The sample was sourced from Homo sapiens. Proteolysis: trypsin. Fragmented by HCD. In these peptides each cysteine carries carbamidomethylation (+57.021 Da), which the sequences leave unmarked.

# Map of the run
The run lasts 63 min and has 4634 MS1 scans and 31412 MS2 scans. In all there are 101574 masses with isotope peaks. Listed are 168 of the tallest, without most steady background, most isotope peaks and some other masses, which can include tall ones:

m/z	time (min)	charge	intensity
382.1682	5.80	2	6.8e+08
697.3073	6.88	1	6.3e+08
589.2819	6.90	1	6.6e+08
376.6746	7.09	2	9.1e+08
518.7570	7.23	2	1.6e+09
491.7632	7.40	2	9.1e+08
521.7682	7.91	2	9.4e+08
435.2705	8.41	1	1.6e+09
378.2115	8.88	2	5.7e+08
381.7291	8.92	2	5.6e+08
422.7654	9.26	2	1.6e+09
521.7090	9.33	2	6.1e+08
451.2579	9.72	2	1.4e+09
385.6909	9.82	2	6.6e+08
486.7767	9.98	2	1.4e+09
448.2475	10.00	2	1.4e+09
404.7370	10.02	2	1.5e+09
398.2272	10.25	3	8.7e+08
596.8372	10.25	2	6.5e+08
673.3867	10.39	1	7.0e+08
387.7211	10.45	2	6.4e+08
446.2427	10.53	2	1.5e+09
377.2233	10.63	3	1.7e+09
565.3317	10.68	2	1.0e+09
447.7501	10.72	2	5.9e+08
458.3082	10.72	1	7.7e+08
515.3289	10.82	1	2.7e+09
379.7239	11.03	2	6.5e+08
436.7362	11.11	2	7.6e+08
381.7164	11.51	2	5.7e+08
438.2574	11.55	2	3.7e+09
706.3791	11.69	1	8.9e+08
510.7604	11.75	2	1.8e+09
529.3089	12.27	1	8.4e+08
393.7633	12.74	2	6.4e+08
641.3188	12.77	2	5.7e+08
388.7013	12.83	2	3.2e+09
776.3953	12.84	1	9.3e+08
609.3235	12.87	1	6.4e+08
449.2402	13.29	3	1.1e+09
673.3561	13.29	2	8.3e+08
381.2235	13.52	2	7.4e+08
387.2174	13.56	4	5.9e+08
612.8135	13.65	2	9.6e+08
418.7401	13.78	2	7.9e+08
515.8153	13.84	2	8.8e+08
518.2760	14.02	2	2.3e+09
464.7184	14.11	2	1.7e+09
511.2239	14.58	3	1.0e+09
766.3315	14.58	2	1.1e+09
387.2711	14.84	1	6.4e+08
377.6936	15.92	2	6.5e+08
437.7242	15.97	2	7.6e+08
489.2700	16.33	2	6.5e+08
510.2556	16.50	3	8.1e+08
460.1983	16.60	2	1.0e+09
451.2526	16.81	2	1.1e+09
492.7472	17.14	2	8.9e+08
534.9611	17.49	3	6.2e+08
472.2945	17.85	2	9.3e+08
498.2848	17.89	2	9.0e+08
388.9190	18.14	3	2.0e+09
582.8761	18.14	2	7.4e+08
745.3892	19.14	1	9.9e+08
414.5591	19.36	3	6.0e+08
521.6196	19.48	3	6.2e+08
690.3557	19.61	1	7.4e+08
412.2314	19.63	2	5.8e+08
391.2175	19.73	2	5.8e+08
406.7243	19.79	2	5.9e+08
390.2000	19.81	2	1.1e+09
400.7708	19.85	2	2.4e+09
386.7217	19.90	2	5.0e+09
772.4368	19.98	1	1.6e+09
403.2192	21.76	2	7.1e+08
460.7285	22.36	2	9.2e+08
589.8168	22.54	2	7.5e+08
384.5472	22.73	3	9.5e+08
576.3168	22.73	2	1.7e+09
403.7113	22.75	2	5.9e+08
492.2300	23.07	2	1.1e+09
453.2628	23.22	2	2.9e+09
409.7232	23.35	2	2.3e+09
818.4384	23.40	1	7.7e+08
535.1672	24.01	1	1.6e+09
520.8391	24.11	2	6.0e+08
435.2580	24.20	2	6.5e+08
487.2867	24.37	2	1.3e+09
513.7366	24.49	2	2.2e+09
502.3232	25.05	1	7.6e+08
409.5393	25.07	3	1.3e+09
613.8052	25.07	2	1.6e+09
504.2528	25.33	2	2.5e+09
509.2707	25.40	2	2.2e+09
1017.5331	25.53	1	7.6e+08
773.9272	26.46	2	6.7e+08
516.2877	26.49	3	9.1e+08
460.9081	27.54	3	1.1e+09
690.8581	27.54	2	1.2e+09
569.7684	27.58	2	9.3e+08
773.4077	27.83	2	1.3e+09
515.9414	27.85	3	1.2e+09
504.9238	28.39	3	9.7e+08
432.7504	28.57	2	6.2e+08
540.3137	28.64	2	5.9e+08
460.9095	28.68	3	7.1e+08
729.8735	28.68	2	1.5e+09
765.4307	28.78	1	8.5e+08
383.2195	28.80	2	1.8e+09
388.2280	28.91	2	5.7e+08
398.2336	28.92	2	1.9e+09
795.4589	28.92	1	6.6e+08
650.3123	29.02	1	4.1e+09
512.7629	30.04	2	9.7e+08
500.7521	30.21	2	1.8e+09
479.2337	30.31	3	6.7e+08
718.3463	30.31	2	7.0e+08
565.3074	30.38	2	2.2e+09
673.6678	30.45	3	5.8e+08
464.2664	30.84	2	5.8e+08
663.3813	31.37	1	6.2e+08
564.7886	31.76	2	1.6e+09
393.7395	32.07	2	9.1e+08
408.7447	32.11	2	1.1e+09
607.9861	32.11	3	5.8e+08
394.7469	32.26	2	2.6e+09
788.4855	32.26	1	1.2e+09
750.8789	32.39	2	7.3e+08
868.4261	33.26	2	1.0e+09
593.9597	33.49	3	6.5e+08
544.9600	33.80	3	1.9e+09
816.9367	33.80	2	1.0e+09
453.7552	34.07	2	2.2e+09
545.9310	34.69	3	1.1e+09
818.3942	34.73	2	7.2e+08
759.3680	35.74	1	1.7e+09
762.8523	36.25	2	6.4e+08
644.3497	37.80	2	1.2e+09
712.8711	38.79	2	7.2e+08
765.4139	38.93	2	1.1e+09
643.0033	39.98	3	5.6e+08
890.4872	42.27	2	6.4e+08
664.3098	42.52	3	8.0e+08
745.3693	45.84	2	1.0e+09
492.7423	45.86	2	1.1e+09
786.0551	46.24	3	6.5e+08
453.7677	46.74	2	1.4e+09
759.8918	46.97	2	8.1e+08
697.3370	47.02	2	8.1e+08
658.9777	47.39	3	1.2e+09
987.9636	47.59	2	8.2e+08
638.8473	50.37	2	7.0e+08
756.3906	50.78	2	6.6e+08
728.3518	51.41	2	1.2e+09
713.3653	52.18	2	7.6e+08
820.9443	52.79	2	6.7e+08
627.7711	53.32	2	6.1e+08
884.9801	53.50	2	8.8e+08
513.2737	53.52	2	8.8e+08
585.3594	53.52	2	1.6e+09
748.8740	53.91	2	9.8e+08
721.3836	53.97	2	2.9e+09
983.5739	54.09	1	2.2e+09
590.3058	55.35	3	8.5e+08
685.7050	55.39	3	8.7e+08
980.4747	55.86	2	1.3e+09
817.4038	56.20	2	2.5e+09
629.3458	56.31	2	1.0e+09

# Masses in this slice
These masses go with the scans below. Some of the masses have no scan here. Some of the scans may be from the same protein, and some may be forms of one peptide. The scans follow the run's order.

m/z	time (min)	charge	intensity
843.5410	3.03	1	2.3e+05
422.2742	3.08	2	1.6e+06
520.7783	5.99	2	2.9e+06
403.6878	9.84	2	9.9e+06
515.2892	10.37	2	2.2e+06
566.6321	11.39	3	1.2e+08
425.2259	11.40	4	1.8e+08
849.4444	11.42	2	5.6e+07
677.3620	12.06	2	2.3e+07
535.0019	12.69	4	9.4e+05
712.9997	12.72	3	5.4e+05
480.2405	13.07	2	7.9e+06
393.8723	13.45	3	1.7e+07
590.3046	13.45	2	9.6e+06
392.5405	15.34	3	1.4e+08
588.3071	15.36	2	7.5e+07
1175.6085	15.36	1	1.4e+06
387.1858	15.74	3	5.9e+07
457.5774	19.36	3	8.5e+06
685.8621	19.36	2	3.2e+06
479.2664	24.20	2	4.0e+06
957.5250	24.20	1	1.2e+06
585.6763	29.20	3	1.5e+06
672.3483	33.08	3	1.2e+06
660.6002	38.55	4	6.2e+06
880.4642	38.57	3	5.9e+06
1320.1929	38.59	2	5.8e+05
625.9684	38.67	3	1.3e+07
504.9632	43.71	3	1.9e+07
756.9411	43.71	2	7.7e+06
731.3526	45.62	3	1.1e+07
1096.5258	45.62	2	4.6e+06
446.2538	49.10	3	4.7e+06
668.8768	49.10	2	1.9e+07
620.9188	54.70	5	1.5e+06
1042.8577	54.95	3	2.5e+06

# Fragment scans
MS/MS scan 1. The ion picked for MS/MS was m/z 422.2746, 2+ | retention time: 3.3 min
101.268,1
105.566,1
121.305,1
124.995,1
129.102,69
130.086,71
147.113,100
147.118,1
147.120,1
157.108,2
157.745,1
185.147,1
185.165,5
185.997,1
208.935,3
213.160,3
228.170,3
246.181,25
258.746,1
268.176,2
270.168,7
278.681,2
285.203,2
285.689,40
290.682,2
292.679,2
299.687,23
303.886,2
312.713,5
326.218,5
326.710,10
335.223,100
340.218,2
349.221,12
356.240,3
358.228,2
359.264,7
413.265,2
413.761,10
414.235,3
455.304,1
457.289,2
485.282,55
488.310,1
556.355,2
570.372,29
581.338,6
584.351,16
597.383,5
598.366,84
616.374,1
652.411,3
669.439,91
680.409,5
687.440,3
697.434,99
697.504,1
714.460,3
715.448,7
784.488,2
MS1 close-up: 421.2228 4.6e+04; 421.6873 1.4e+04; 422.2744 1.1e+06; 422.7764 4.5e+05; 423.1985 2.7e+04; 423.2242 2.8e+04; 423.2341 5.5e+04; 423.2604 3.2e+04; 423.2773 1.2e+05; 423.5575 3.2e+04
What it could be: {"RKAELVK": 0.99}
Ions assigned: 147.113 is y1, 697.434 is b6, 669.439 is a6, 598.366 is b5, 130.086 is y1-NH3, 129.102 is y1-H2O, 485.282 is b4, 570.372 is a5, 246.181 is y2, 299.687 is b5²⁺, 349.221 is b6²⁺, 413.761 is prec-NH3²⁺, 359.264 is y3, 581.338 is b5-NH3, 185.165 is int(LV-CO), 680.409 is b6-NH3, 687.440 is y6, 356.240 is b3, 228.170 is y2-H2O, 213.160 is int(LV), 457.289 is a4, 285.203 is b2, 340.218 is b6-H2O²⁺, 290.682 is b5-H2O²⁺, 413.265 is prec-H2O²⁺, 268.176 is b2-NH3, 488.310 is y4

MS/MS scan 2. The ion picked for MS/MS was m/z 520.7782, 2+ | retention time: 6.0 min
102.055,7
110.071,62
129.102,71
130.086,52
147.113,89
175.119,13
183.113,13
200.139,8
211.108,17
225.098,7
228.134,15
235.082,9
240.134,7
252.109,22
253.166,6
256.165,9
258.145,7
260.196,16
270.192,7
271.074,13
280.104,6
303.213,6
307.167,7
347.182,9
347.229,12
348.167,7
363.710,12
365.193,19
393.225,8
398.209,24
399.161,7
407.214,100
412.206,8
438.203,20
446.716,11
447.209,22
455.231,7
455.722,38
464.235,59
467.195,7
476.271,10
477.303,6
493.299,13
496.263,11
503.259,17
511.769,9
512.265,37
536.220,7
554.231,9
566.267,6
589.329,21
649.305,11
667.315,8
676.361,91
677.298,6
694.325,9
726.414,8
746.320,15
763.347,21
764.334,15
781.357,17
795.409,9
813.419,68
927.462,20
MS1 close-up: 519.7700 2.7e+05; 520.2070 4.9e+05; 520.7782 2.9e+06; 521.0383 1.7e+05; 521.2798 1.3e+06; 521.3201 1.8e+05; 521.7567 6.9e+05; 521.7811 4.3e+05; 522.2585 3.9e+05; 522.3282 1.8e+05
What it could be: {"INHSNQSIK": 0.99}
Ions assigned: 407.214 is y7²⁺, 676.361 is y6, 147.113 is y1, 129.102 is y1-H2O, 813.419 is y7, 110.071 is imm H, 464.235 is y8²⁺, 130.086 is y1-NH3, 455.722 is y8-NH3²⁺, 512.265 is prec-NH3²⁺, 398.209 is y7-H2O²⁺, 252.109 is int(NH), 589.329 is y5, 763.347 is b7-H2O, 927.462 is y8, 365.193 is b3, 211.108 is b2-NH3, 781.357 is b7, 260.196 is y2, 228.134 is b2, 764.334 is b7-NH3, 347.229 is y3, 347.182 is b3-H2O, 795.409 is y7-H2O, 694.325 is b6, 511.769 is prec-H2O²⁺, 200.139 is a2, 455.231 is y8-H2O²⁺, 225.098 is int(HS), 348.167 is b3-NH3, 677.298 is b6-NH3, 566.267 is b5

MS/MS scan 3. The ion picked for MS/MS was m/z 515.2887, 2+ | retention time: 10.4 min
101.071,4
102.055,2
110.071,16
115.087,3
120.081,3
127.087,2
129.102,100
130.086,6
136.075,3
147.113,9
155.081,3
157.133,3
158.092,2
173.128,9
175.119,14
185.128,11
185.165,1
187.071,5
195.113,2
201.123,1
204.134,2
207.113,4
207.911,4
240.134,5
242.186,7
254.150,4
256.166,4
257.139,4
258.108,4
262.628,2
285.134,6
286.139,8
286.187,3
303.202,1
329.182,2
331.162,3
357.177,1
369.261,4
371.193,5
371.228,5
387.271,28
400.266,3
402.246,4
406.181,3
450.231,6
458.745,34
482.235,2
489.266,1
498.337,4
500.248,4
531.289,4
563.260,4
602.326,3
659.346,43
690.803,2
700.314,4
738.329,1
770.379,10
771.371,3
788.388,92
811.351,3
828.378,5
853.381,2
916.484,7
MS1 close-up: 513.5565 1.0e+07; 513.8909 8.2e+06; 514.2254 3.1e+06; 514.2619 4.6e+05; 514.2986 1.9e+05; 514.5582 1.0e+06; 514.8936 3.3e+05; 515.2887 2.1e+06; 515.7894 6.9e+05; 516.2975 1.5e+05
What it could be: {"LKEGAENLR": 0.65, "IKEGAENLR": 0.30}
Ions assigned, taking the likeliest candidate: 788.388 is y7, 659.346 is y6, 458.745 is y8²⁺, 175.119 is y1, 770.379 is y7-H2O, 916.484 is y8, 242.186 is b2, 450.231 is y8-NH3²⁺, 371.228 is b3, 187.071 is int(EG), 531.289 is y4, 257.139 is y4-H2O²⁺, 402.246 is y3, 258.108 is int(EGA), 602.326 is y5, 158.092 is y1-NH3, 102.055 is imm E, 357.177 is int(ENL)

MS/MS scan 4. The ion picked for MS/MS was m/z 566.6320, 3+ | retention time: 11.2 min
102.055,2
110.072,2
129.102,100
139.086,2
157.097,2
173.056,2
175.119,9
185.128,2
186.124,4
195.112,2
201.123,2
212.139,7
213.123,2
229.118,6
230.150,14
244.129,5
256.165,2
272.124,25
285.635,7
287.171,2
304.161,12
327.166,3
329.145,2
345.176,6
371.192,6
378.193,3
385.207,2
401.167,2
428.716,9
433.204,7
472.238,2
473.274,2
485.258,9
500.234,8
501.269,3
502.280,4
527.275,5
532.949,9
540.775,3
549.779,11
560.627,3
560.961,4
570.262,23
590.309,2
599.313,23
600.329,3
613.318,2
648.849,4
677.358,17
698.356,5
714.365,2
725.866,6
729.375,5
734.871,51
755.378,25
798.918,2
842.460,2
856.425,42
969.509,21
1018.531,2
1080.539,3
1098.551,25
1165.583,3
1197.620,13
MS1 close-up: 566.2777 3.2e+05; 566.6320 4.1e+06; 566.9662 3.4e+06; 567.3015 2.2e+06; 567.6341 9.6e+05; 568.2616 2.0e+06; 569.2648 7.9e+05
What it could be: {"TKDGVVEITGKHEER": 0.99}
Ions assigned: 129.102 is int(GV-CO), 734.871 is y13²⁺, 856.425 is y7, 272.124 is int(DGV), 1098.551 is y9, 755.378 is y6, 570.262 is y4, 599.313 is y10²⁺, 969.509 is y8, 677.358 is y12²⁺, 230.150 is b2, 1197.620 is y10, 304.161 is y2, 549.779 is y9²⁺, 428.716 is y7²⁺, 532.949 is y14³⁺, 175.119 is y1, 485.258 is y8²⁺, 285.635 is y4²⁺, 433.204 is y3, 212.139 is b2-H2O, 229.118 is int(VE), 371.192 is int(DGVV), 345.176 is b3, 725.866 is y13-H2O²⁺, 698.356 is y5, 244.129 is int(KD), 729.375 is b7, 186.124 is int(GK), 648.849 is y11²⁺, 560.961 is prec-NH3³⁺, 378.193 is y6²⁺, 540.775 is y9-H2O²⁺, 327.166 is b3-H2O, 560.627 is prec-H2O³⁺, 501.269 is b5, 600.329 is b6, 1080.539 is y9-H2O, 256.165 is int(GVV), 173.056 is int(DG), 798.918 is y14²⁺, 110.072 is imm H, 842.460 is b8, 157.097 is int(GV), 385.207 is int(GVVE), 287.171 is int(TGK), 213.123 is b2-NH3, 473.274 is a5, 201.123 is int(VE-CO), 102.055 is imm E, 590.309 is y10-H2O²⁺

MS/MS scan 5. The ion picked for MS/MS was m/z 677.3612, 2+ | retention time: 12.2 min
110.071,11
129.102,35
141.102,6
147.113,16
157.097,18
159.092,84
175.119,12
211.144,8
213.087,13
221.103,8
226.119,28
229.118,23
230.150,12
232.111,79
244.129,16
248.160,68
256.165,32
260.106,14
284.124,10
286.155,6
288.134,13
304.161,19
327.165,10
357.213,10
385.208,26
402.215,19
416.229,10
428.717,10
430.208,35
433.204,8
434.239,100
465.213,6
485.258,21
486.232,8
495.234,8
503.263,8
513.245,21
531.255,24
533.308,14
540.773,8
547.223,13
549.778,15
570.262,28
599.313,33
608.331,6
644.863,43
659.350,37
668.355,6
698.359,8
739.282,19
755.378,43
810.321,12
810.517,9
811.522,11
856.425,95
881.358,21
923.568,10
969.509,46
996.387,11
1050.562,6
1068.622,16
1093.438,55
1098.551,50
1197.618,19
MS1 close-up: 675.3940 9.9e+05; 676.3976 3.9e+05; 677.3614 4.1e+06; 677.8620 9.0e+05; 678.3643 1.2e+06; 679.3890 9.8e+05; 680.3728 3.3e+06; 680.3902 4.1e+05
Relative to scan 4, the neutral mass is about 344.17 Da lighter. Recurring here: scan 4's y7, y7²⁺, y8, y8²⁺, y9, y9²⁺, y10 and y10²⁺. Moved by the same mass: scan 4's b5 to 157.097 (b2 here), b6 to 256.165 (b3 here), b7 to 385.208 (b4 here).
What it could be: {"GVVEITGKHEER": 0.99}
Ions assigned: 856.425 is y7, 1098.551 is y9, 969.509 is y8, 755.378 is y6, 129.102 is a2, 599.313 is y10²⁺, 256.165 is b3, 570.262 is y4, 385.208 is b4, 485.258 is y8²⁺, 304.161 is y2, 1197.618 is y10, 157.097 is b2, 549.778 is y9²⁺, 175.119 is y1, 110.071 is imm H, 428.717 is y7²⁺, 357.213 is a4, 433.204 is y3, 540.773 is y9-H2O²⁺, 698.359 is y5, 668.355 is prec-H2O²⁺, 1050.562 is b10

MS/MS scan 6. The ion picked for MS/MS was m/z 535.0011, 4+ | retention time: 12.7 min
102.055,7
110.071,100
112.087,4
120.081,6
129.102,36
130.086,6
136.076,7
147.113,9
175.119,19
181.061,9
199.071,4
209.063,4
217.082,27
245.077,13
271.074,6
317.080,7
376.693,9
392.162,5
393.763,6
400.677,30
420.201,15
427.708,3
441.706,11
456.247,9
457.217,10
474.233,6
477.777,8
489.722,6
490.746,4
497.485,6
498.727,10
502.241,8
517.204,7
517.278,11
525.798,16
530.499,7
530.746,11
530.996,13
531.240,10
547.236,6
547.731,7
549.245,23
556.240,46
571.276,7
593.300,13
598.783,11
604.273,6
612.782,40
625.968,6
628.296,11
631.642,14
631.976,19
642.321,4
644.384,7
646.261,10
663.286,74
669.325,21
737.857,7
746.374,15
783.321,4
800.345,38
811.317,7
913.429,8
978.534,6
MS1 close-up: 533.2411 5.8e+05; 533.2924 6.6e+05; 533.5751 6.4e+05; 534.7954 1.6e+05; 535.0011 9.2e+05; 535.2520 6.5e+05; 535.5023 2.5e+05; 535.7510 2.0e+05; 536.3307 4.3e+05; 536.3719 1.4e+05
What it could be: {"DEN[Deamidated]KRTHNDIIHNENMR": 0.90}
Ions assigned: 110.071 is imm H, 663.286 is y5, 556.240 is b9²⁺, 612.782 is b10²⁺, 800.345 is y6, 400.677 is y6²⁺, 217.082 is a2, 549.245 is y4, 669.325 is b11²⁺, 175.119 is y1, 631.976 is y15³⁺ iso1, 420.201 is y3, 631.642 is y15³⁺, 530.996 is prec-NH3⁴⁺ iso1, 593.300 is y14³⁺, 245.077 is b2, 628.296 is y10²⁺, 530.746 is prec-NH3⁴⁺, 441.706 is b7²⁺, 457.217 is y7²⁺, 498.727 is b8²⁺, 646.261 is y5-NH3, 456.247 is int(NDII), 913.429 is y7, 571.276 is y9²⁺, 530.499 is prec-H2O⁴⁺, 547.731 is b9-NH3²⁺, 102.055 is imm E, 737.857 is b12²⁺, 547.236 is b9-H2O²⁺, 489.722 is b8-H2O²⁺, 604.273 is b10-NH3²⁺, 392.162 is y6-NH3²⁺, 112.087 is imm R-NH3, 783.321 is y6-NH3

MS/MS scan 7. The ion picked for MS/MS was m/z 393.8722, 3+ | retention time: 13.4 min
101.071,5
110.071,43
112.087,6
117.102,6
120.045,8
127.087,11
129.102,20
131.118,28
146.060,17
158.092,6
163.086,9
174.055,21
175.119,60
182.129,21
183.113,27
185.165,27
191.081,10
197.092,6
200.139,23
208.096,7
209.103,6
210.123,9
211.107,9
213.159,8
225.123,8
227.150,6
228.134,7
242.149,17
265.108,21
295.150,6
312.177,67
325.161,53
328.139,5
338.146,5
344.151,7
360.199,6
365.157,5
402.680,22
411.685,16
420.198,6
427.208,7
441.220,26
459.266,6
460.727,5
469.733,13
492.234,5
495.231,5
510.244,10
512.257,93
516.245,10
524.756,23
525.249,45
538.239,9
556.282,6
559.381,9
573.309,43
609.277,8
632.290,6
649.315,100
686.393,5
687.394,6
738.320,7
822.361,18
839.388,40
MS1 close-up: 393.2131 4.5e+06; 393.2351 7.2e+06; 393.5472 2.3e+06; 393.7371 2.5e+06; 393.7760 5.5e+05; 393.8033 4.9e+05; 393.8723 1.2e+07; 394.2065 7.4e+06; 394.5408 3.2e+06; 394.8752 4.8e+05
What it could be: {"IQVW[Trp->Kynurenin]HAEHR": 0.90}
Ions assigned: 649.315 is y5, 512.257 is y4, 312.177 is y2, 175.119 is y1, 325.161 is y5²⁺, 525.249 is y8-NH3²⁺, 110.071 is imm H, 839.388 is y6, 441.220 is y3, 524.756 is y8-H2O²⁺, 200.139 is int(QV-CO), 822.361 is y6-NH3, 242.149 is b2, 411.685 is y6-NH3²⁺, 469.733 is y7²⁺, 225.123 is b2-NH3, 228.134 is int(QV), 427.208 is int(VW[Trp->Kynurenin]H), 209.103 is int(HA), 295.150 is y2-NH3, 158.092 is y1-NH3, 420.198 is y6²⁺, 112.087 is imm R-NH3, 632.290 is y5-NH3, 338.146 is int(HAE), 460.727 is y7-H2O²⁺, 101.071 is imm Q, 495.231 is y4-NH3, 328.139 is int(W[Trp->Kynurenin]H)

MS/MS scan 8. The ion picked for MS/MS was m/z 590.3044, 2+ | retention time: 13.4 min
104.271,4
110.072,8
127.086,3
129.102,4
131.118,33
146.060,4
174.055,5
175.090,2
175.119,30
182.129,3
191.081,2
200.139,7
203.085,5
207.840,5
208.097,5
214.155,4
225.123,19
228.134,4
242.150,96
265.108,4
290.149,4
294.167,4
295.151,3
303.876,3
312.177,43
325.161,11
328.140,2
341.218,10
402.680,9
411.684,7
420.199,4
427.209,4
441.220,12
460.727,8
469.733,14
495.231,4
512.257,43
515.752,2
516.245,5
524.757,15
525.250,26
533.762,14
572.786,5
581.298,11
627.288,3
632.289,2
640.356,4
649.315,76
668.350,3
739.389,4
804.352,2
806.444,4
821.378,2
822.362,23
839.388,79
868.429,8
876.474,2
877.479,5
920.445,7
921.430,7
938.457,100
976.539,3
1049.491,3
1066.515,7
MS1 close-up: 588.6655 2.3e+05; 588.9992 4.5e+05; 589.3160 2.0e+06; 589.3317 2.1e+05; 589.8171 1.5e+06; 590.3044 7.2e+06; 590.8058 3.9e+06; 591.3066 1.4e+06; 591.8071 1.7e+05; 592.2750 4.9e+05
Same neutral mass as scan 7, in a different charge state and at about the same time. Recurring here: that scan's y2, y3, y4, y5, y5²⁺, y6, y6²⁺ and y7²⁺.
What it could be: {"IQVW[Trp->Kynurenin]HAEHR": 0.90}
Ions assigned: 938.457 is y7, 242.150 is b2, 839.388 is y6, 649.315 is y5, 512.257 is y4, 312.177 is y2, 175.119 is y1, 525.250 is y8-NH3²⁺, 822.362 is y6-NH3, 225.123 is b2-NH3, 524.757 is y8-H2O²⁺, 469.733 is y7²⁺, 533.762 is y8²⁺, 441.220 is y3, 325.161 is y5²⁺, 581.298 is prec-H2O²⁺, 341.218 is b3, 868.429 is b7, 460.727 is y7-H2O²⁺, 110.072 is imm H, 411.684 is y6-NH3²⁺, 921.430 is y7-NH3, 920.445 is y7-H2O, 1066.515 is y8, 200.139 is int(QV-CO), 420.199 is y6²⁺, 739.389 is b6, 294.167 is y2-H2O, 214.155 is a2, 290.149 is int(VW[Trp->Kynurenin]), 228.134 is int(QV), 427.209 is int(VW[Trp->Kynurenin]H), 640.356 is a5, 495.231 is y4-NH3, 1049.491 is y8-NH3, 668.350 is b5, 295.151 is y2-NH3, 328.140 is int(W[Trp->Kynurenin]H), 632.289 is y5-NH3, 821.378 is y6-H2O

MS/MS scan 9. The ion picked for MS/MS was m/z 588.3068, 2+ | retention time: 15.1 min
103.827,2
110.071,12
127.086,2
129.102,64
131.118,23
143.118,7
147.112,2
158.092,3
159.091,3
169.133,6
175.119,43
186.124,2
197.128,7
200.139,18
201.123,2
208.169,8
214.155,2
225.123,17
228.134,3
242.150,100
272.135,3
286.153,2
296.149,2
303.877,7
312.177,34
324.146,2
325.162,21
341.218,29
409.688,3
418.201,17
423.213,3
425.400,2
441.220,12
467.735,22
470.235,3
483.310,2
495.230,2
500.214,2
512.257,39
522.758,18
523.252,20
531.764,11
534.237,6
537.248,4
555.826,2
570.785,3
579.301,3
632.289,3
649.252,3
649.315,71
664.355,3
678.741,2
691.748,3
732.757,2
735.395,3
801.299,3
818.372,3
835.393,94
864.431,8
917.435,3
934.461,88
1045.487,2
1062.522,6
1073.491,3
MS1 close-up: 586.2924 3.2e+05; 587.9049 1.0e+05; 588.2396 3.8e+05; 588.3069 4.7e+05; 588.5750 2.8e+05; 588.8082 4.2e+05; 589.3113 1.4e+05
Compared with scan 8, the neutral mass is about 4.00 Da lighter. Recurring here: scan 8's b2, b3, y1, y2, y3, y4, y5 and y5²⁺. Shifted by that mass, divided by the ion's charge: scan 8's b5 to 664.355, b6 to 735.395, b7 to 864.431, y6 to 835.393, y6²⁺ to 418.201.
What it could be: {"IQVWHAEHR": 0.99}
Ions assigned: 242.150 is b2, 835.393 is y6, 934.461 is y7, 649.315 is y5, 175.119 is y1, 512.257 is y4, 312.177 is y2, 341.218 is b3, 467.735 is y7²⁺, 325.162 is y5²⁺, 523.252 is y8-NH3²⁺, 200.139 is int(QV-CO), 522.758 is y8-H2O²⁺, 418.201 is y6²⁺, 225.123 is b2-NH3, 110.071 is imm H, 441.220 is y3, 531.764 is y8²⁺, 864.431 is b7, 1062.522 is y8, 664.355 is b5, 579.301 is prec-H2O²⁺, 818.372 is y6-NH3, 228.134 is int(QV), 409.688 is y6-NH3²⁺, 917.435 is y7-NH3, 423.213 is y3-H2O, 735.395 is b6, 159.091 is imm W, 158.092 is y1-NH3, 632.289 is y5-NH3, 324.146 is int(WH), 495.230 is y4-NH3, 1045.487 is y8-NH3, 214.155 is a2, 296.149 is int(WH-CO), 286.153 is int(VW)

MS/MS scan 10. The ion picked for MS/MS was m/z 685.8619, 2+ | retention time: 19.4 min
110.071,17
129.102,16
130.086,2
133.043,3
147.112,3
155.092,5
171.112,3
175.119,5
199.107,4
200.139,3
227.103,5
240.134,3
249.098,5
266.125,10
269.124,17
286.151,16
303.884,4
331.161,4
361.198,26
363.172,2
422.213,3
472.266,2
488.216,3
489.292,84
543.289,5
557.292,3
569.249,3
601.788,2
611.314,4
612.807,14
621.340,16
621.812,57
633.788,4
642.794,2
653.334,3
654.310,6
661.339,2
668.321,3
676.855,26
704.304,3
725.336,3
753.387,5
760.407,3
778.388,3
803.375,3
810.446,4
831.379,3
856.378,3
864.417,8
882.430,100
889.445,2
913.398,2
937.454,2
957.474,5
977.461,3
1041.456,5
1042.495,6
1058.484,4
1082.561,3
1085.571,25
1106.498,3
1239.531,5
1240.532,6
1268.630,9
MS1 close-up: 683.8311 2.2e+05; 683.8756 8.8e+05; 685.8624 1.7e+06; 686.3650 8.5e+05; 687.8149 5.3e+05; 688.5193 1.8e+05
What it could be: {"ERPVEVGDWRK": 0.99}
Ions assigned: 882.430 is b8, 489.292 is y3, 676.855 is prec-H2O²⁺, 1085.571 is y9, 269.124 is b2-NH3, 621.340 is y10²⁺, 286.151 is b2, 129.102 is y1-H2O, 612.807 is b10²⁺, 864.417 is b8-H2O, 543.289 is y9²⁺, 611.314 is b5, 760.407 is y6, 147.112 is y1, 472.266 is y3-NH3, 889.445 is y7, 661.339 is y5, 130.086 is y1-NH3

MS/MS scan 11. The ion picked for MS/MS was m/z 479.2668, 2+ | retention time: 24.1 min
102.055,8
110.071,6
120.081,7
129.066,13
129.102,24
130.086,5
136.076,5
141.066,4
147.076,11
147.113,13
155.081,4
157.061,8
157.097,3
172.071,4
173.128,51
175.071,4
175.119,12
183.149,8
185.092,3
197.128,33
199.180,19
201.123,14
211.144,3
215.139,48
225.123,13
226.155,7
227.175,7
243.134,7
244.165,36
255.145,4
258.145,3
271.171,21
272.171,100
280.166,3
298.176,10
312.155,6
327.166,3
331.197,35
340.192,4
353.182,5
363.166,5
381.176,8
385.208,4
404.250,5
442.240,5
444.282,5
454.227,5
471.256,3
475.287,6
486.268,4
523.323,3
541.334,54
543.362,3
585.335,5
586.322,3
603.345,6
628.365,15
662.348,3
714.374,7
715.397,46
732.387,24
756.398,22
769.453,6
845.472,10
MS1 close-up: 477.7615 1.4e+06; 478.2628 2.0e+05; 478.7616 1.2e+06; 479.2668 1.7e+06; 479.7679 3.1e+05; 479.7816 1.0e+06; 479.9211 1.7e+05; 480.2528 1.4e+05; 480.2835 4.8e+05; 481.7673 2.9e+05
What it could be: {"ELSSPISPK": 0.99}
Ions assigned: 541.334 is y5, 215.139 is a2, 715.397 is y7, 244.165 is y2, 331.197 is y3, 129.102 is y1-H2O, 271.171 is y5²⁺, 628.365 is y6, 147.113 is y1, 225.123 is b2-H2O, 298.176 is int(SPI), 102.055 is a1, 226.155 is y2-H2O, 243.134 is b2, 312.155 is b3-H2O, 130.086 is y1-NH3, 444.282 is y4, 385.208 is int(LSSP), 280.166 is int(SPI-H2O), 523.323 is y5-H2O
Apparently also in the isolation window: LLEQAGSLK/2 at m/z 479.78, with 227.175 is b2, 404.250 is y4, 475.287 is y5, 603.345 is y6, 732.387 is y7, 845.472 is y8

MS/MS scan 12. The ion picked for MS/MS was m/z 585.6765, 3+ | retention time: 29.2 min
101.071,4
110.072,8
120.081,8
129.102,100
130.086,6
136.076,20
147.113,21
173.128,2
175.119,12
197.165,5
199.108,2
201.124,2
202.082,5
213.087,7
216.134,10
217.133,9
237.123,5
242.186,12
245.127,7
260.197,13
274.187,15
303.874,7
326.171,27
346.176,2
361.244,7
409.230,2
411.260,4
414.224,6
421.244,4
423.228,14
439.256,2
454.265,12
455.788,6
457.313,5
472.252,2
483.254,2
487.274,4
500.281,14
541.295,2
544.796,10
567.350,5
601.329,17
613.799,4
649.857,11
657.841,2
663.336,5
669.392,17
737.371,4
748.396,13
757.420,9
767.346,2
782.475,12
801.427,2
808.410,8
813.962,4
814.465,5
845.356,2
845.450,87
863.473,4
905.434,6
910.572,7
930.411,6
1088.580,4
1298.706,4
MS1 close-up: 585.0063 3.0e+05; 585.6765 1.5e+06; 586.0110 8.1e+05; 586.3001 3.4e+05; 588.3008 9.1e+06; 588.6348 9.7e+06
What it could be: {"KISKPDLKPFTPEVR": 0.99}
Ions assigned: 845.450 is y7, 326.171 is int(PDL), 601.329 is y5, 669.392 is b6, 274.187 is y2, 500.281 is y4, 423.228 is y7²⁺, 748.396 is y6, 175.119 is y1, 782.475 is b7, 454.265 is int(KPDL), 242.186 is b2, 649.857 is y11²⁺, 216.134 is int(SK), 757.420 is y13²⁺, 217.133 is int(PF-CO), 120.081 is imm F, 245.127 is int(PF), 910.572 is b8, 213.087 is int(PD), 414.224 is y7-H2O²⁺, 455.788 is b8²⁺, 814.465 is y14²⁺ iso1, 457.313 is b4, 1298.706 is y11, 813.962 is y14²⁺, 487.274 is y8²⁺, 483.254 is y4-NH3, 201.124 is int(IS), 173.128 is int(IS-CO), 346.176 is int(PFT), 199.108 is int(TP)

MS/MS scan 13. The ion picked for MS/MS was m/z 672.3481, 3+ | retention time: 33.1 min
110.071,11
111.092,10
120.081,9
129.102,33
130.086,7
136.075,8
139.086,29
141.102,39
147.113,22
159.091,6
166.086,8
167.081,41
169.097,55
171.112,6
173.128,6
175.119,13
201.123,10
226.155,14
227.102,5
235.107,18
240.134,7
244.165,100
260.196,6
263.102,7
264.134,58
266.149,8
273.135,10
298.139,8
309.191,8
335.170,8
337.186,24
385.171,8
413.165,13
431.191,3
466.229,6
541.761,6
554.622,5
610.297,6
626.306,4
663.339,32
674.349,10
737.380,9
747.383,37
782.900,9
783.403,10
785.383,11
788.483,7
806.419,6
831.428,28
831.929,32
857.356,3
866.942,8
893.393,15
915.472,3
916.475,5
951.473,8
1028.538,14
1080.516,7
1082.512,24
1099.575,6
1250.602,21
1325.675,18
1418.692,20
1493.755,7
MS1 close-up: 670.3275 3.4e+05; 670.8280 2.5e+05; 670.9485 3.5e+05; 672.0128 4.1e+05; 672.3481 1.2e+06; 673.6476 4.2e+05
What it could be: unidentified

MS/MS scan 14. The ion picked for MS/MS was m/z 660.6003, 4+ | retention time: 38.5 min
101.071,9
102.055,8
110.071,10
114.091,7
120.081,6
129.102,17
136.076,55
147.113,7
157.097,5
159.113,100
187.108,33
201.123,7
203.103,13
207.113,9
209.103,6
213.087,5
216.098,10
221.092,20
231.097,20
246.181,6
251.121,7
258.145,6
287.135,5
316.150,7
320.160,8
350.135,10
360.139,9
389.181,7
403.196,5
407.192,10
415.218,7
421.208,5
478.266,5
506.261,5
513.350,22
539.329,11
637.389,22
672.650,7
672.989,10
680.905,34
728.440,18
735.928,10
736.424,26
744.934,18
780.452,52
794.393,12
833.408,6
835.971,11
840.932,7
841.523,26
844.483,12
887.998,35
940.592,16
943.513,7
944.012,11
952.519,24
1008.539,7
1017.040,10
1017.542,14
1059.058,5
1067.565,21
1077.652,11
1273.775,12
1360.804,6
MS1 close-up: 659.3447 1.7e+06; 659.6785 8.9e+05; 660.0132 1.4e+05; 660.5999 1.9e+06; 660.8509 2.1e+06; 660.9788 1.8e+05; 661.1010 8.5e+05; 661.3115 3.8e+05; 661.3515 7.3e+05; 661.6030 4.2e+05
What it could be: {"SVYGVTEESQAQSPVHVLSQPIRK": 0.99}
Ions assigned: 159.113 is a2, 136.076 is imm Y, 780.452 is y14²⁺, 887.998 is y16²⁺, 680.905 is y12²⁺, 187.108 is b2, 736.424 is y13-NH3²⁺, 841.523 is y7, 952.519 is y17²⁺, 637.389 is y11²⁺, 513.350 is y4, 1067.565 is y19²⁺, 221.092 is int(YG), 231.097 is int(TE), 728.440 is y6, 744.934 is y13²⁺, 129.102 is y1-H2O, 940.592 is y8, 1017.542 is y18²⁺ iso1, 203.103 is int(TE-CO), 1273.775 is y11, 844.483 is y15²⁺, 539.329 is y9²⁺, 1077.652 is y9, 835.971 is y15-NH3²⁺, 944.012 is y17-NH3²⁺, 110.071 is imm H, 216.098 is int(SQ), 407.192 is b4, 735.928 is y13-H2O²⁺, 1017.040 is y18²⁺, 360.139 is int(TEE), 101.071 is imm Q, 320.160 is int(VYG), 102.055 is imm E, 201.123 is int(VT), 147.113 is y1, 389.181 is b4-H2O, 943.513 is y17-H2O²⁺, 1360.804 is y12, 258.145 is int(GVT), 421.208 is int(YGVT), 157.097 is int(GV), 478.266 is a5, 1059.058 is y19-NH3²⁺, 287.135 is int(SQA), 506.261 is b5, 213.087 is int(TE-H2O)

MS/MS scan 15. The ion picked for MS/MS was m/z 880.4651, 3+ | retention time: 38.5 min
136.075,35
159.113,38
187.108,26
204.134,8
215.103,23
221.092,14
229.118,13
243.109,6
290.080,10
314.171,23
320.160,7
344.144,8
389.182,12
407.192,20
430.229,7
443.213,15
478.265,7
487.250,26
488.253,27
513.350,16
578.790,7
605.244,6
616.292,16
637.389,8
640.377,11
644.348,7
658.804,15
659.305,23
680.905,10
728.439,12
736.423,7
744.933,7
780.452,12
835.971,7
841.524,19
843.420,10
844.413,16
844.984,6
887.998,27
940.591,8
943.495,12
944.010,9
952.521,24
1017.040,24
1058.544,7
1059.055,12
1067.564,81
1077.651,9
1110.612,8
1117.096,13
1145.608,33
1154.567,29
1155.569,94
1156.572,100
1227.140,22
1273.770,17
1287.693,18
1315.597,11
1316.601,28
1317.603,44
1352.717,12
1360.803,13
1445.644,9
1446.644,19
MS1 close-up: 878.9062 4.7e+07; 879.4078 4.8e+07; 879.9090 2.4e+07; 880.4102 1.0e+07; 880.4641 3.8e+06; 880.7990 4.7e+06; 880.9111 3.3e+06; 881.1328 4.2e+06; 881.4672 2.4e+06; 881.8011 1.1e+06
Same neutral mass as scan 14, at another charge and at about the same time. The peaks in common include that scan's y12, y12²⁺, y13²⁺, y14²⁺, y16²⁺, y17²⁺, y18²⁺ and y19²⁺.
What it could be: {"SVYGVTEESQAQSPVHVLSQPIRK": 0.99}
Ions assigned: 1067.564 is y19²⁺, 159.113 is a2, 136.075 is imm Y, 1145.608 is y21²⁺, 488.253 is b5-H2O, 887.998 is y16²⁺, 187.108 is b2, 1017.040 is y18²⁺, 952.521 is y17²⁺, 1227.140 is y22²⁺, 407.192 is b4, 841.524 is y7, 1446.644 is b14-NH3, 1273.770 is y11, 513.350 is y4, 221.092 is int(YG), 1360.803 is y12, 1117.096 is y20²⁺, 780.452 is y14²⁺, 728.439 is y6, 1059.055 is y19-NH3²⁺, 389.182 is b4-H2O, 680.905 is y12²⁺, 1077.651 is y9, 944.010 is y17-NH3²⁺, 1445.644 is b14-H2O, 940.591 is y8, 637.389 is y11²⁺, 744.933 is y13²⁺, 320.160 is int(VYG), 736.423 is y13-NH3²⁺, 835.971 is y15-NH3²⁺

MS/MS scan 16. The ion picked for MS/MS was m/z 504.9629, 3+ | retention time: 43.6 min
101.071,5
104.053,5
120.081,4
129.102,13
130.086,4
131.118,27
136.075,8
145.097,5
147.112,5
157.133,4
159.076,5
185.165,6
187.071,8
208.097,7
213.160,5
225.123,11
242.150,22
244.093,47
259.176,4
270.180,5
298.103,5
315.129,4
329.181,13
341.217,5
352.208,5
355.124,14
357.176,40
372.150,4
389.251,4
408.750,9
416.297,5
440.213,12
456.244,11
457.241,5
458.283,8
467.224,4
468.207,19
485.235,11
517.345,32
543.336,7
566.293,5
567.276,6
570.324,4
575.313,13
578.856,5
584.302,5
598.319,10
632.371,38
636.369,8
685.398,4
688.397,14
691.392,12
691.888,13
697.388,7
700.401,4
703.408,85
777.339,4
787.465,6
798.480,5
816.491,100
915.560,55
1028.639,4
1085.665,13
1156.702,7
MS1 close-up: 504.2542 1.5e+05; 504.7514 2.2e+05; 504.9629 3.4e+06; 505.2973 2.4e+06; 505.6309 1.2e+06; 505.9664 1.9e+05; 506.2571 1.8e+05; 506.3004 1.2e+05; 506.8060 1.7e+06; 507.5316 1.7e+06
What it could be: {"IQDAGLVLADTLRK": 0.99}
Ions assigned: 816.491 is y7, 703.408 is y6, 915.560 is y8, 244.093 is int(QD), 357.176 is b3, 632.371 is y5, 517.345 is y4, 242.150 is b2, 468.207 is b5-NH3, 329.181 is a3, 691.888 is y13-NH3²⁺, 1085.665 is y10, 129.102 is y1-H2O, 691.392 is y13-H2O²⁺, 485.235 is b5, 225.123 is b2-NH3, 598.319 is b6, 408.750 is y7²⁺, 458.283 is y8²⁺, 187.071 is int(DA), 636.369 is y12²⁺, 543.336 is y10²⁺, 697.388 is b7, 1156.702 is y11, 185.165 is int(LV-CO), 341.217 is int(AGLV), 159.076 is int(DA-CO), 416.297 is y3, 457.241 is a5, 147.112 is y1, 578.856 is y11²⁺, 798.480 is y7-H2O, 101.071 is imm Q, 270.180 is int(GLV), 352.208 is y6²⁺, 213.160 is int(LV), 259.176 is y4²⁺, 467.224 is b5-H2O, 570.324 is a6, 1028.639 is y9, 372.150 is int(QDAG), 685.398 is y6-H2O, 130.086 is y1-NH3, 315.129 is int(QDA), 700.401 is y13²⁺

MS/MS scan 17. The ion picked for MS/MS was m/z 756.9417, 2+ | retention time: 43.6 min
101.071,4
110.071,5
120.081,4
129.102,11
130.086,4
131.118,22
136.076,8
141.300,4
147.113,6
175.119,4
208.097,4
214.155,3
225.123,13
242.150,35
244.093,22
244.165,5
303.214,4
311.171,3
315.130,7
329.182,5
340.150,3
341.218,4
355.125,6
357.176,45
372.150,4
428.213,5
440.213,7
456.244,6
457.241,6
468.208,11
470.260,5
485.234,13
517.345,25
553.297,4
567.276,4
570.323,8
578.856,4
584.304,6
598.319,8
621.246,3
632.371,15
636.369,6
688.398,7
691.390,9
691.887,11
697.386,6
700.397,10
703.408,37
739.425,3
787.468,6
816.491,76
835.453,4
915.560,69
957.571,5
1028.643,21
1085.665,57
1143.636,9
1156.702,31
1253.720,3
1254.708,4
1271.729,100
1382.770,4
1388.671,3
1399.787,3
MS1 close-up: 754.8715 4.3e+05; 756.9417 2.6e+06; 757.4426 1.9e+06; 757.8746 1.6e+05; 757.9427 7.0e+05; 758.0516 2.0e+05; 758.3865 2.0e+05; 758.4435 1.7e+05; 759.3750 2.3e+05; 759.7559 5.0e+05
The same neutral mass as scan 16, in a different charge state and at about the same time. The peaks in common include that scan's y7, y8, y9, y10, y11, y11²⁺, y12²⁺ and y13²⁺.
What it could be: {"IQDAGLVLADTLRK": 0.99}
Ions assigned: 1271.729 is y12, 816.491 is y7, 915.560 is y8, 1085.665 is y10, 357.176 is b3, 703.408 is y6, 242.150 is b2, 1156.702 is y11, 517.345 is y4, 244.093 is int(QD), 1028.643 is y9, 632.371 is y5, 225.123 is b2-NH3, 485.234 is b5, 691.887 is y13-NH3²⁺, 129.102 is y1-H2O, 468.208 is b5-NH3, 700.397 is y13²⁺, 691.390 is y13-H2O²⁺, 598.319 is b6, 570.323 is a6, 315.130 is int(QDA), 147.113 is y1, 636.369 is y12²⁺, 697.386 is b7, 457.241 is a5, 428.213 is b4, 329.182 is a3, 1254.708 is y12-NH3, 341.218 is int(AGLV), 372.150 is int(QDAG), 578.856 is y11²⁺, 130.086 is y1-NH3, 1382.770 is y13-NH3, 101.071 is imm Q, 303.214 is y2, 1399.787 is y13, 214.155 is a2, 1253.720 is y12-H2O, 340.150 is b3-NH3

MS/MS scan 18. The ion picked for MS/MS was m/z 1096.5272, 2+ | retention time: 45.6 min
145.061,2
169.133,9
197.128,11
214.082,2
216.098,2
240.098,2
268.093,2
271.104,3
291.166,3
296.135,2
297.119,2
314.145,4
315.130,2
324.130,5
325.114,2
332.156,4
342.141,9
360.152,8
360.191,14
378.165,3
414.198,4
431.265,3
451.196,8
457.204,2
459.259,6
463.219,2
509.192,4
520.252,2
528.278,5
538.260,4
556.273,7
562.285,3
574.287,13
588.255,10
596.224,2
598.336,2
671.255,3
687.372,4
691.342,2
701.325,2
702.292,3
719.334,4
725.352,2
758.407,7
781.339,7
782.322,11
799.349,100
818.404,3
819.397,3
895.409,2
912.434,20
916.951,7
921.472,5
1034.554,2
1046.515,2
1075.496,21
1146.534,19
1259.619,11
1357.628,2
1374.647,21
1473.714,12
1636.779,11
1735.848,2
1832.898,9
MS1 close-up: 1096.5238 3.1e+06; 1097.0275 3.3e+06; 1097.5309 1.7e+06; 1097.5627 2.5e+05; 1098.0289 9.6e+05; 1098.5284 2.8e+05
What it could be: {"GSSGAPVYVDLAYIPNHCSGK": 0.99}
Ions assigned: 799.349 is y7, 1374.647 is y12, 1075.496 is y9, 912.434 is y8, 1146.534 is y10, 360.191 is int(PVY), 574.287 is int(PVYVD), 1473.714 is y13, 1259.619 is y11, 1636.779 is y14, 782.322 is y7-NH3, 197.128 is int(PV), 588.255 is y5, 342.141 is b5-H2O, 1832.898 is y16, 169.133 is int(PV-CO), 451.196 is y4, 360.152 is b5, 556.273 is b7, 916.951 is y16²⁺, 781.339 is y7-H2O, 459.259 is int(PVYV), 528.278 is a7, 687.372 is int(PVYVDL), 332.156 is a5, 719.334 is b8, 538.260 is b7-H2O, 509.192 is int(PNHC), 271.104 is b4-H2O, 702.292 is y6, 378.165 is int(YVD), 818.404 is b9, 291.166 is y3, 463.219 is int(DLAY), 701.325 is b8-H2O, 691.342 is a8, 145.061 is b2, 457.204 is b6, 214.082 is b3-H2O, 1357.628 is y12-NH3, 596.224 is int(PNHCS), 1735.848 is y15, 216.098 is int(SGA), 895.409 is y8-NH3, 1046.515 is b11

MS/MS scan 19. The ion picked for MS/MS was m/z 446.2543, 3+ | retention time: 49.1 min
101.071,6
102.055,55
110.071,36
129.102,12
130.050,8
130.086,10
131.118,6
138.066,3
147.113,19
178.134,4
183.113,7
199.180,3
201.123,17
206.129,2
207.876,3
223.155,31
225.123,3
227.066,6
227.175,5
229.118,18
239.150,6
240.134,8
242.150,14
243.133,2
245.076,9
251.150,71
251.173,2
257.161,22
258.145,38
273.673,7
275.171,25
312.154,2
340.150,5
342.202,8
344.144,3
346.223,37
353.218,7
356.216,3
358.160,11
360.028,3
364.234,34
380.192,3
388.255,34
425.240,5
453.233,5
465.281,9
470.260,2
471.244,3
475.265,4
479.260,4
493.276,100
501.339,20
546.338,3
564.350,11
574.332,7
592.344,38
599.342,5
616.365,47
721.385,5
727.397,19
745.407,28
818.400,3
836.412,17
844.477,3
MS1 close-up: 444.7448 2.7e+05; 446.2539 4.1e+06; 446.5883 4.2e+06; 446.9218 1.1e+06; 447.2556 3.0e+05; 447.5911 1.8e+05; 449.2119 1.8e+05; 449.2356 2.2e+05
What it could be: {"HLLEVEDLLQK": 0.99}
Ions assigned: 493.276 is b4, 251.150 is b2, 102.055 is imm E, 616.365 is y5, 258.145 is y2-NH3, 592.344 is b5, 346.223 is b3-H2O, 110.071 is imm H, 388.255 is y3, 364.234 is b3, 223.155 is a2, 745.407 is y6, 275.171 is y2, 257.161 is y2-H2O, 501.339 is y4, 147.113 is y1, 727.397 is y6-H2O, 229.118 is int(EV), 201.123 is int(EV-CO), 836.412 is b7, 242.150 is int(LQ), 129.102 is y1-H2O, 564.350 is a5, 358.160 is int(EVE), 130.086 is y1-NH3, 465.281 is a4, 245.076 is int(ED), 342.202 is int(LEV), 574.332 is b5-H2O, 101.071 is imm Q, 227.066 is int(ED-H2O), 227.175 is int(LL), 721.385 is b6, 340.150 is int(EVE-H2O), 599.342 is y5-NH3, 475.265 is b4-H2O, 471.244 is int(LEVE), 199.180 is int(LL-CO), 225.123 is int(LE-H2O), 344.144 is int(VED), 818.400 is b7-H2O, 356.216 is int(LLE), 844.477 is y7, 243.133 is int(LE), 251.173 is y4²⁺, 470.260 is int(DLLQ)

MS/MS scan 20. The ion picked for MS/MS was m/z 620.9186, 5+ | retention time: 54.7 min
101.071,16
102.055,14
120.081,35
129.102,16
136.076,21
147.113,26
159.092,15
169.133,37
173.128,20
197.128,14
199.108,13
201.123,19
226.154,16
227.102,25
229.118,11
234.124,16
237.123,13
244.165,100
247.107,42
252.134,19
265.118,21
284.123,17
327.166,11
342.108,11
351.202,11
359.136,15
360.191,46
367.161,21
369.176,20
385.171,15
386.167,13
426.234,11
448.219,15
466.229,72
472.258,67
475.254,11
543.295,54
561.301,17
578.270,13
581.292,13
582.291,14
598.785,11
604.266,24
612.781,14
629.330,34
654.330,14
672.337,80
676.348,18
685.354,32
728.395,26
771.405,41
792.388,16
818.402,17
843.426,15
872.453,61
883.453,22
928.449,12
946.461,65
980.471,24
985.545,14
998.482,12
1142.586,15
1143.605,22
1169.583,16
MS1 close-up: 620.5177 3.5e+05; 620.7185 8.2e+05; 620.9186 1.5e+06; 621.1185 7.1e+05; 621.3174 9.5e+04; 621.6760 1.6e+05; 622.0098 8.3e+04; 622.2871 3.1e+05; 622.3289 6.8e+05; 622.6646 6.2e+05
What it could be: {"YTLPPGVDPTQVSSSLSPEGTLTVEAPMPK isolated at M+2": 0.99}
Ions assigned: 244.165 is y2, 672.337 is y6, 466.229 is int(PPGVD), 472.258 is y4, 872.453 is y8, 543.295 is y5, 360.191 is b3-H2O, 247.107 is b2-H2O, 771.405 is y7, 629.330 is b6, 685.354 is y13²⁺, 147.113 is y1, 728.395 is b7, 227.102 is int(PE), 1143.605 is y11, 136.076 is imm Y, 265.118 is b2, 369.176 is int(PGVD), 173.128 is int(SL-CO), 252.134 is int(PPG), 201.123 is int(SL), 676.348 is y13-H2O²⁺, 284.123 is int(PEG), 1169.583 is b11, 226.154 is y2-H2O, 129.102 is y1-H2O, 101.071 is imm Q, 385.171 is int(PEGT), 843.426 is b8, 654.330 is y6-H2O, 102.055 is imm E, 985.545 is y9, 237.123 is a2, 199.108 is int(PT), 351.202 is int(PPGV), 229.118 is int(VE), 327.166 is int(PTQ), 426.234 is int(PTQV), 475.254 is b4

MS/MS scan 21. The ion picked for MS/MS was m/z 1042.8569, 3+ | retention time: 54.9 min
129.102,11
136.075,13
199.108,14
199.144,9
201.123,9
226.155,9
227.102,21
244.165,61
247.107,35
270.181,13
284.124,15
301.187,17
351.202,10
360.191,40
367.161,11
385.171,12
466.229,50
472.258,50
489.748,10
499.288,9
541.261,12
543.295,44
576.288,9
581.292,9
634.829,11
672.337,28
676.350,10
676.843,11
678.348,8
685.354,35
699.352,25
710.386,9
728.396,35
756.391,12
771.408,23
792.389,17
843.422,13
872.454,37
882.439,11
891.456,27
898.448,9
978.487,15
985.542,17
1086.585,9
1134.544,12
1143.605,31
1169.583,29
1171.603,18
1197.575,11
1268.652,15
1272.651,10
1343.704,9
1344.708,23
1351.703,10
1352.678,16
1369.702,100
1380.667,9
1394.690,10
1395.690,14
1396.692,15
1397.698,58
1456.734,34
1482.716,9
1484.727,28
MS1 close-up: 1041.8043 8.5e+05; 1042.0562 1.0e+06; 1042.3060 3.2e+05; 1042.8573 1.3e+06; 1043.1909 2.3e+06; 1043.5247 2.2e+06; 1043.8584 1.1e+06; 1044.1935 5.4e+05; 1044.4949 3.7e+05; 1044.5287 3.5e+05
What it could be: unidentified

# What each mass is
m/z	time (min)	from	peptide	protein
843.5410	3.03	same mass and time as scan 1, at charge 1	RKAELVK	IQGAP1 (or a close relative)
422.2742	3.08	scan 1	RKAELVK	IQGAP1 (or a close relative)
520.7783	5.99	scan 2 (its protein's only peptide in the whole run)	INHSNQSIK	ARMC10 (rests on one peptide)
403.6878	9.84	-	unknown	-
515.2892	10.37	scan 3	LKEGAENLR (I or L uncertain)	PKN1 (or a close relative)
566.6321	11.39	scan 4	TKDGVVEITGKHEER	HSPB1
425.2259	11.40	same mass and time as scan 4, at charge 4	TKDGVVEITGKHEER	HSPB1
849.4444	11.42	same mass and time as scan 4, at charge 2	TKDGVVEITGKHEER	HSPB1
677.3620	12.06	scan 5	GVVEITGKHEER	HSPB1
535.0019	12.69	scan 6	DEN[Deamidated]KRTHNDIIHNENMR	EZR
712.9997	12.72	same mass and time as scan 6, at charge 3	DEN[Deamidated]KRTHNDIIHNENMR	EZR
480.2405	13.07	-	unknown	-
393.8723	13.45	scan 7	IQVW[Trp->Kynurenin]HAEHR	EZR
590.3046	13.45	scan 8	IQVW[Trp->Kynurenin]HAEHR	EZR
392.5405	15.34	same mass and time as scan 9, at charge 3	IQVWHAEHR	EZR
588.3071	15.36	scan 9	IQVWHAEHR	EZR
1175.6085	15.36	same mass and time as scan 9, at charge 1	IQVWHAEHR	EZR
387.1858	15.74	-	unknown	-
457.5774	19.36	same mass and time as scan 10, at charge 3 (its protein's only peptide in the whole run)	ERPVEVGDWRK	TNNI1 (rests on one peptide)
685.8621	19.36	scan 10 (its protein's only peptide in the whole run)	ERPVEVGDWRK	TNNI1 (rests on one peptide)
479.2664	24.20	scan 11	ELSSPISPK	MAP1A
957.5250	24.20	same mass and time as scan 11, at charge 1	ELSSPISPK	MAP1A
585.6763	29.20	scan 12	KISKPDLKPFTPEVR	MAP1A
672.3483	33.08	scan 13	unknown	-
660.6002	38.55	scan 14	SVYGVTEESQAQSPVHVLSQPIRK	RGS6
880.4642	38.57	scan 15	SVYGVTEESQAQSPVHVLSQPIRK	RGS6
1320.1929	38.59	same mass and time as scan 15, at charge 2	SVYGVTEESQAQSPVHVLSQPIRK	RGS6
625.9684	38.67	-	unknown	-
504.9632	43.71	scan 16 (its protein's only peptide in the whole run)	IQDAGLVLADTLRK	ADHFE1 (rests on one peptide)
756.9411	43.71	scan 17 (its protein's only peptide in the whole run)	IQDAGLVLADTLRK	ADHFE1 (rests on one peptide)
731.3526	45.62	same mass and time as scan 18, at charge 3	GSSGAPVYVDLAYIPNHCSGK	MAP1A
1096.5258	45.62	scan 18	GSSGAPVYVDLAYIPNHCSGK	MAP1A
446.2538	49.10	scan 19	HLLEVEDLLQK	SPTB
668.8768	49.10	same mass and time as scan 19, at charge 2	HLLEVEDLLQK	SPTB
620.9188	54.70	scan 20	YTLPPGVDPTQVSSSLSPEGTLTVEAPMPK isolated at M+2	HSPB1
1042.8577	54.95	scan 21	unknown	-

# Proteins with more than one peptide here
- Scans 4, 5 and 20: 3 peptides of Heat shock protein beta-1 (HSPB1, P04792). These scans cover residues 113-127 and 142-171 of its 205 residues.
- Scans 6, 7, 8 and 9: 2 peptides of Ezrin (EZR, P15311). These scans cover residues 172-180 and 543-559 of its 586 residues.
- Scans 11, 12 and 18: 3 peptides of Microtubule-associated protein 1A (MAP1A, P78559). These scans cover residues 458-472, 2016-2024 and 2685-2705 of its 2803 residues.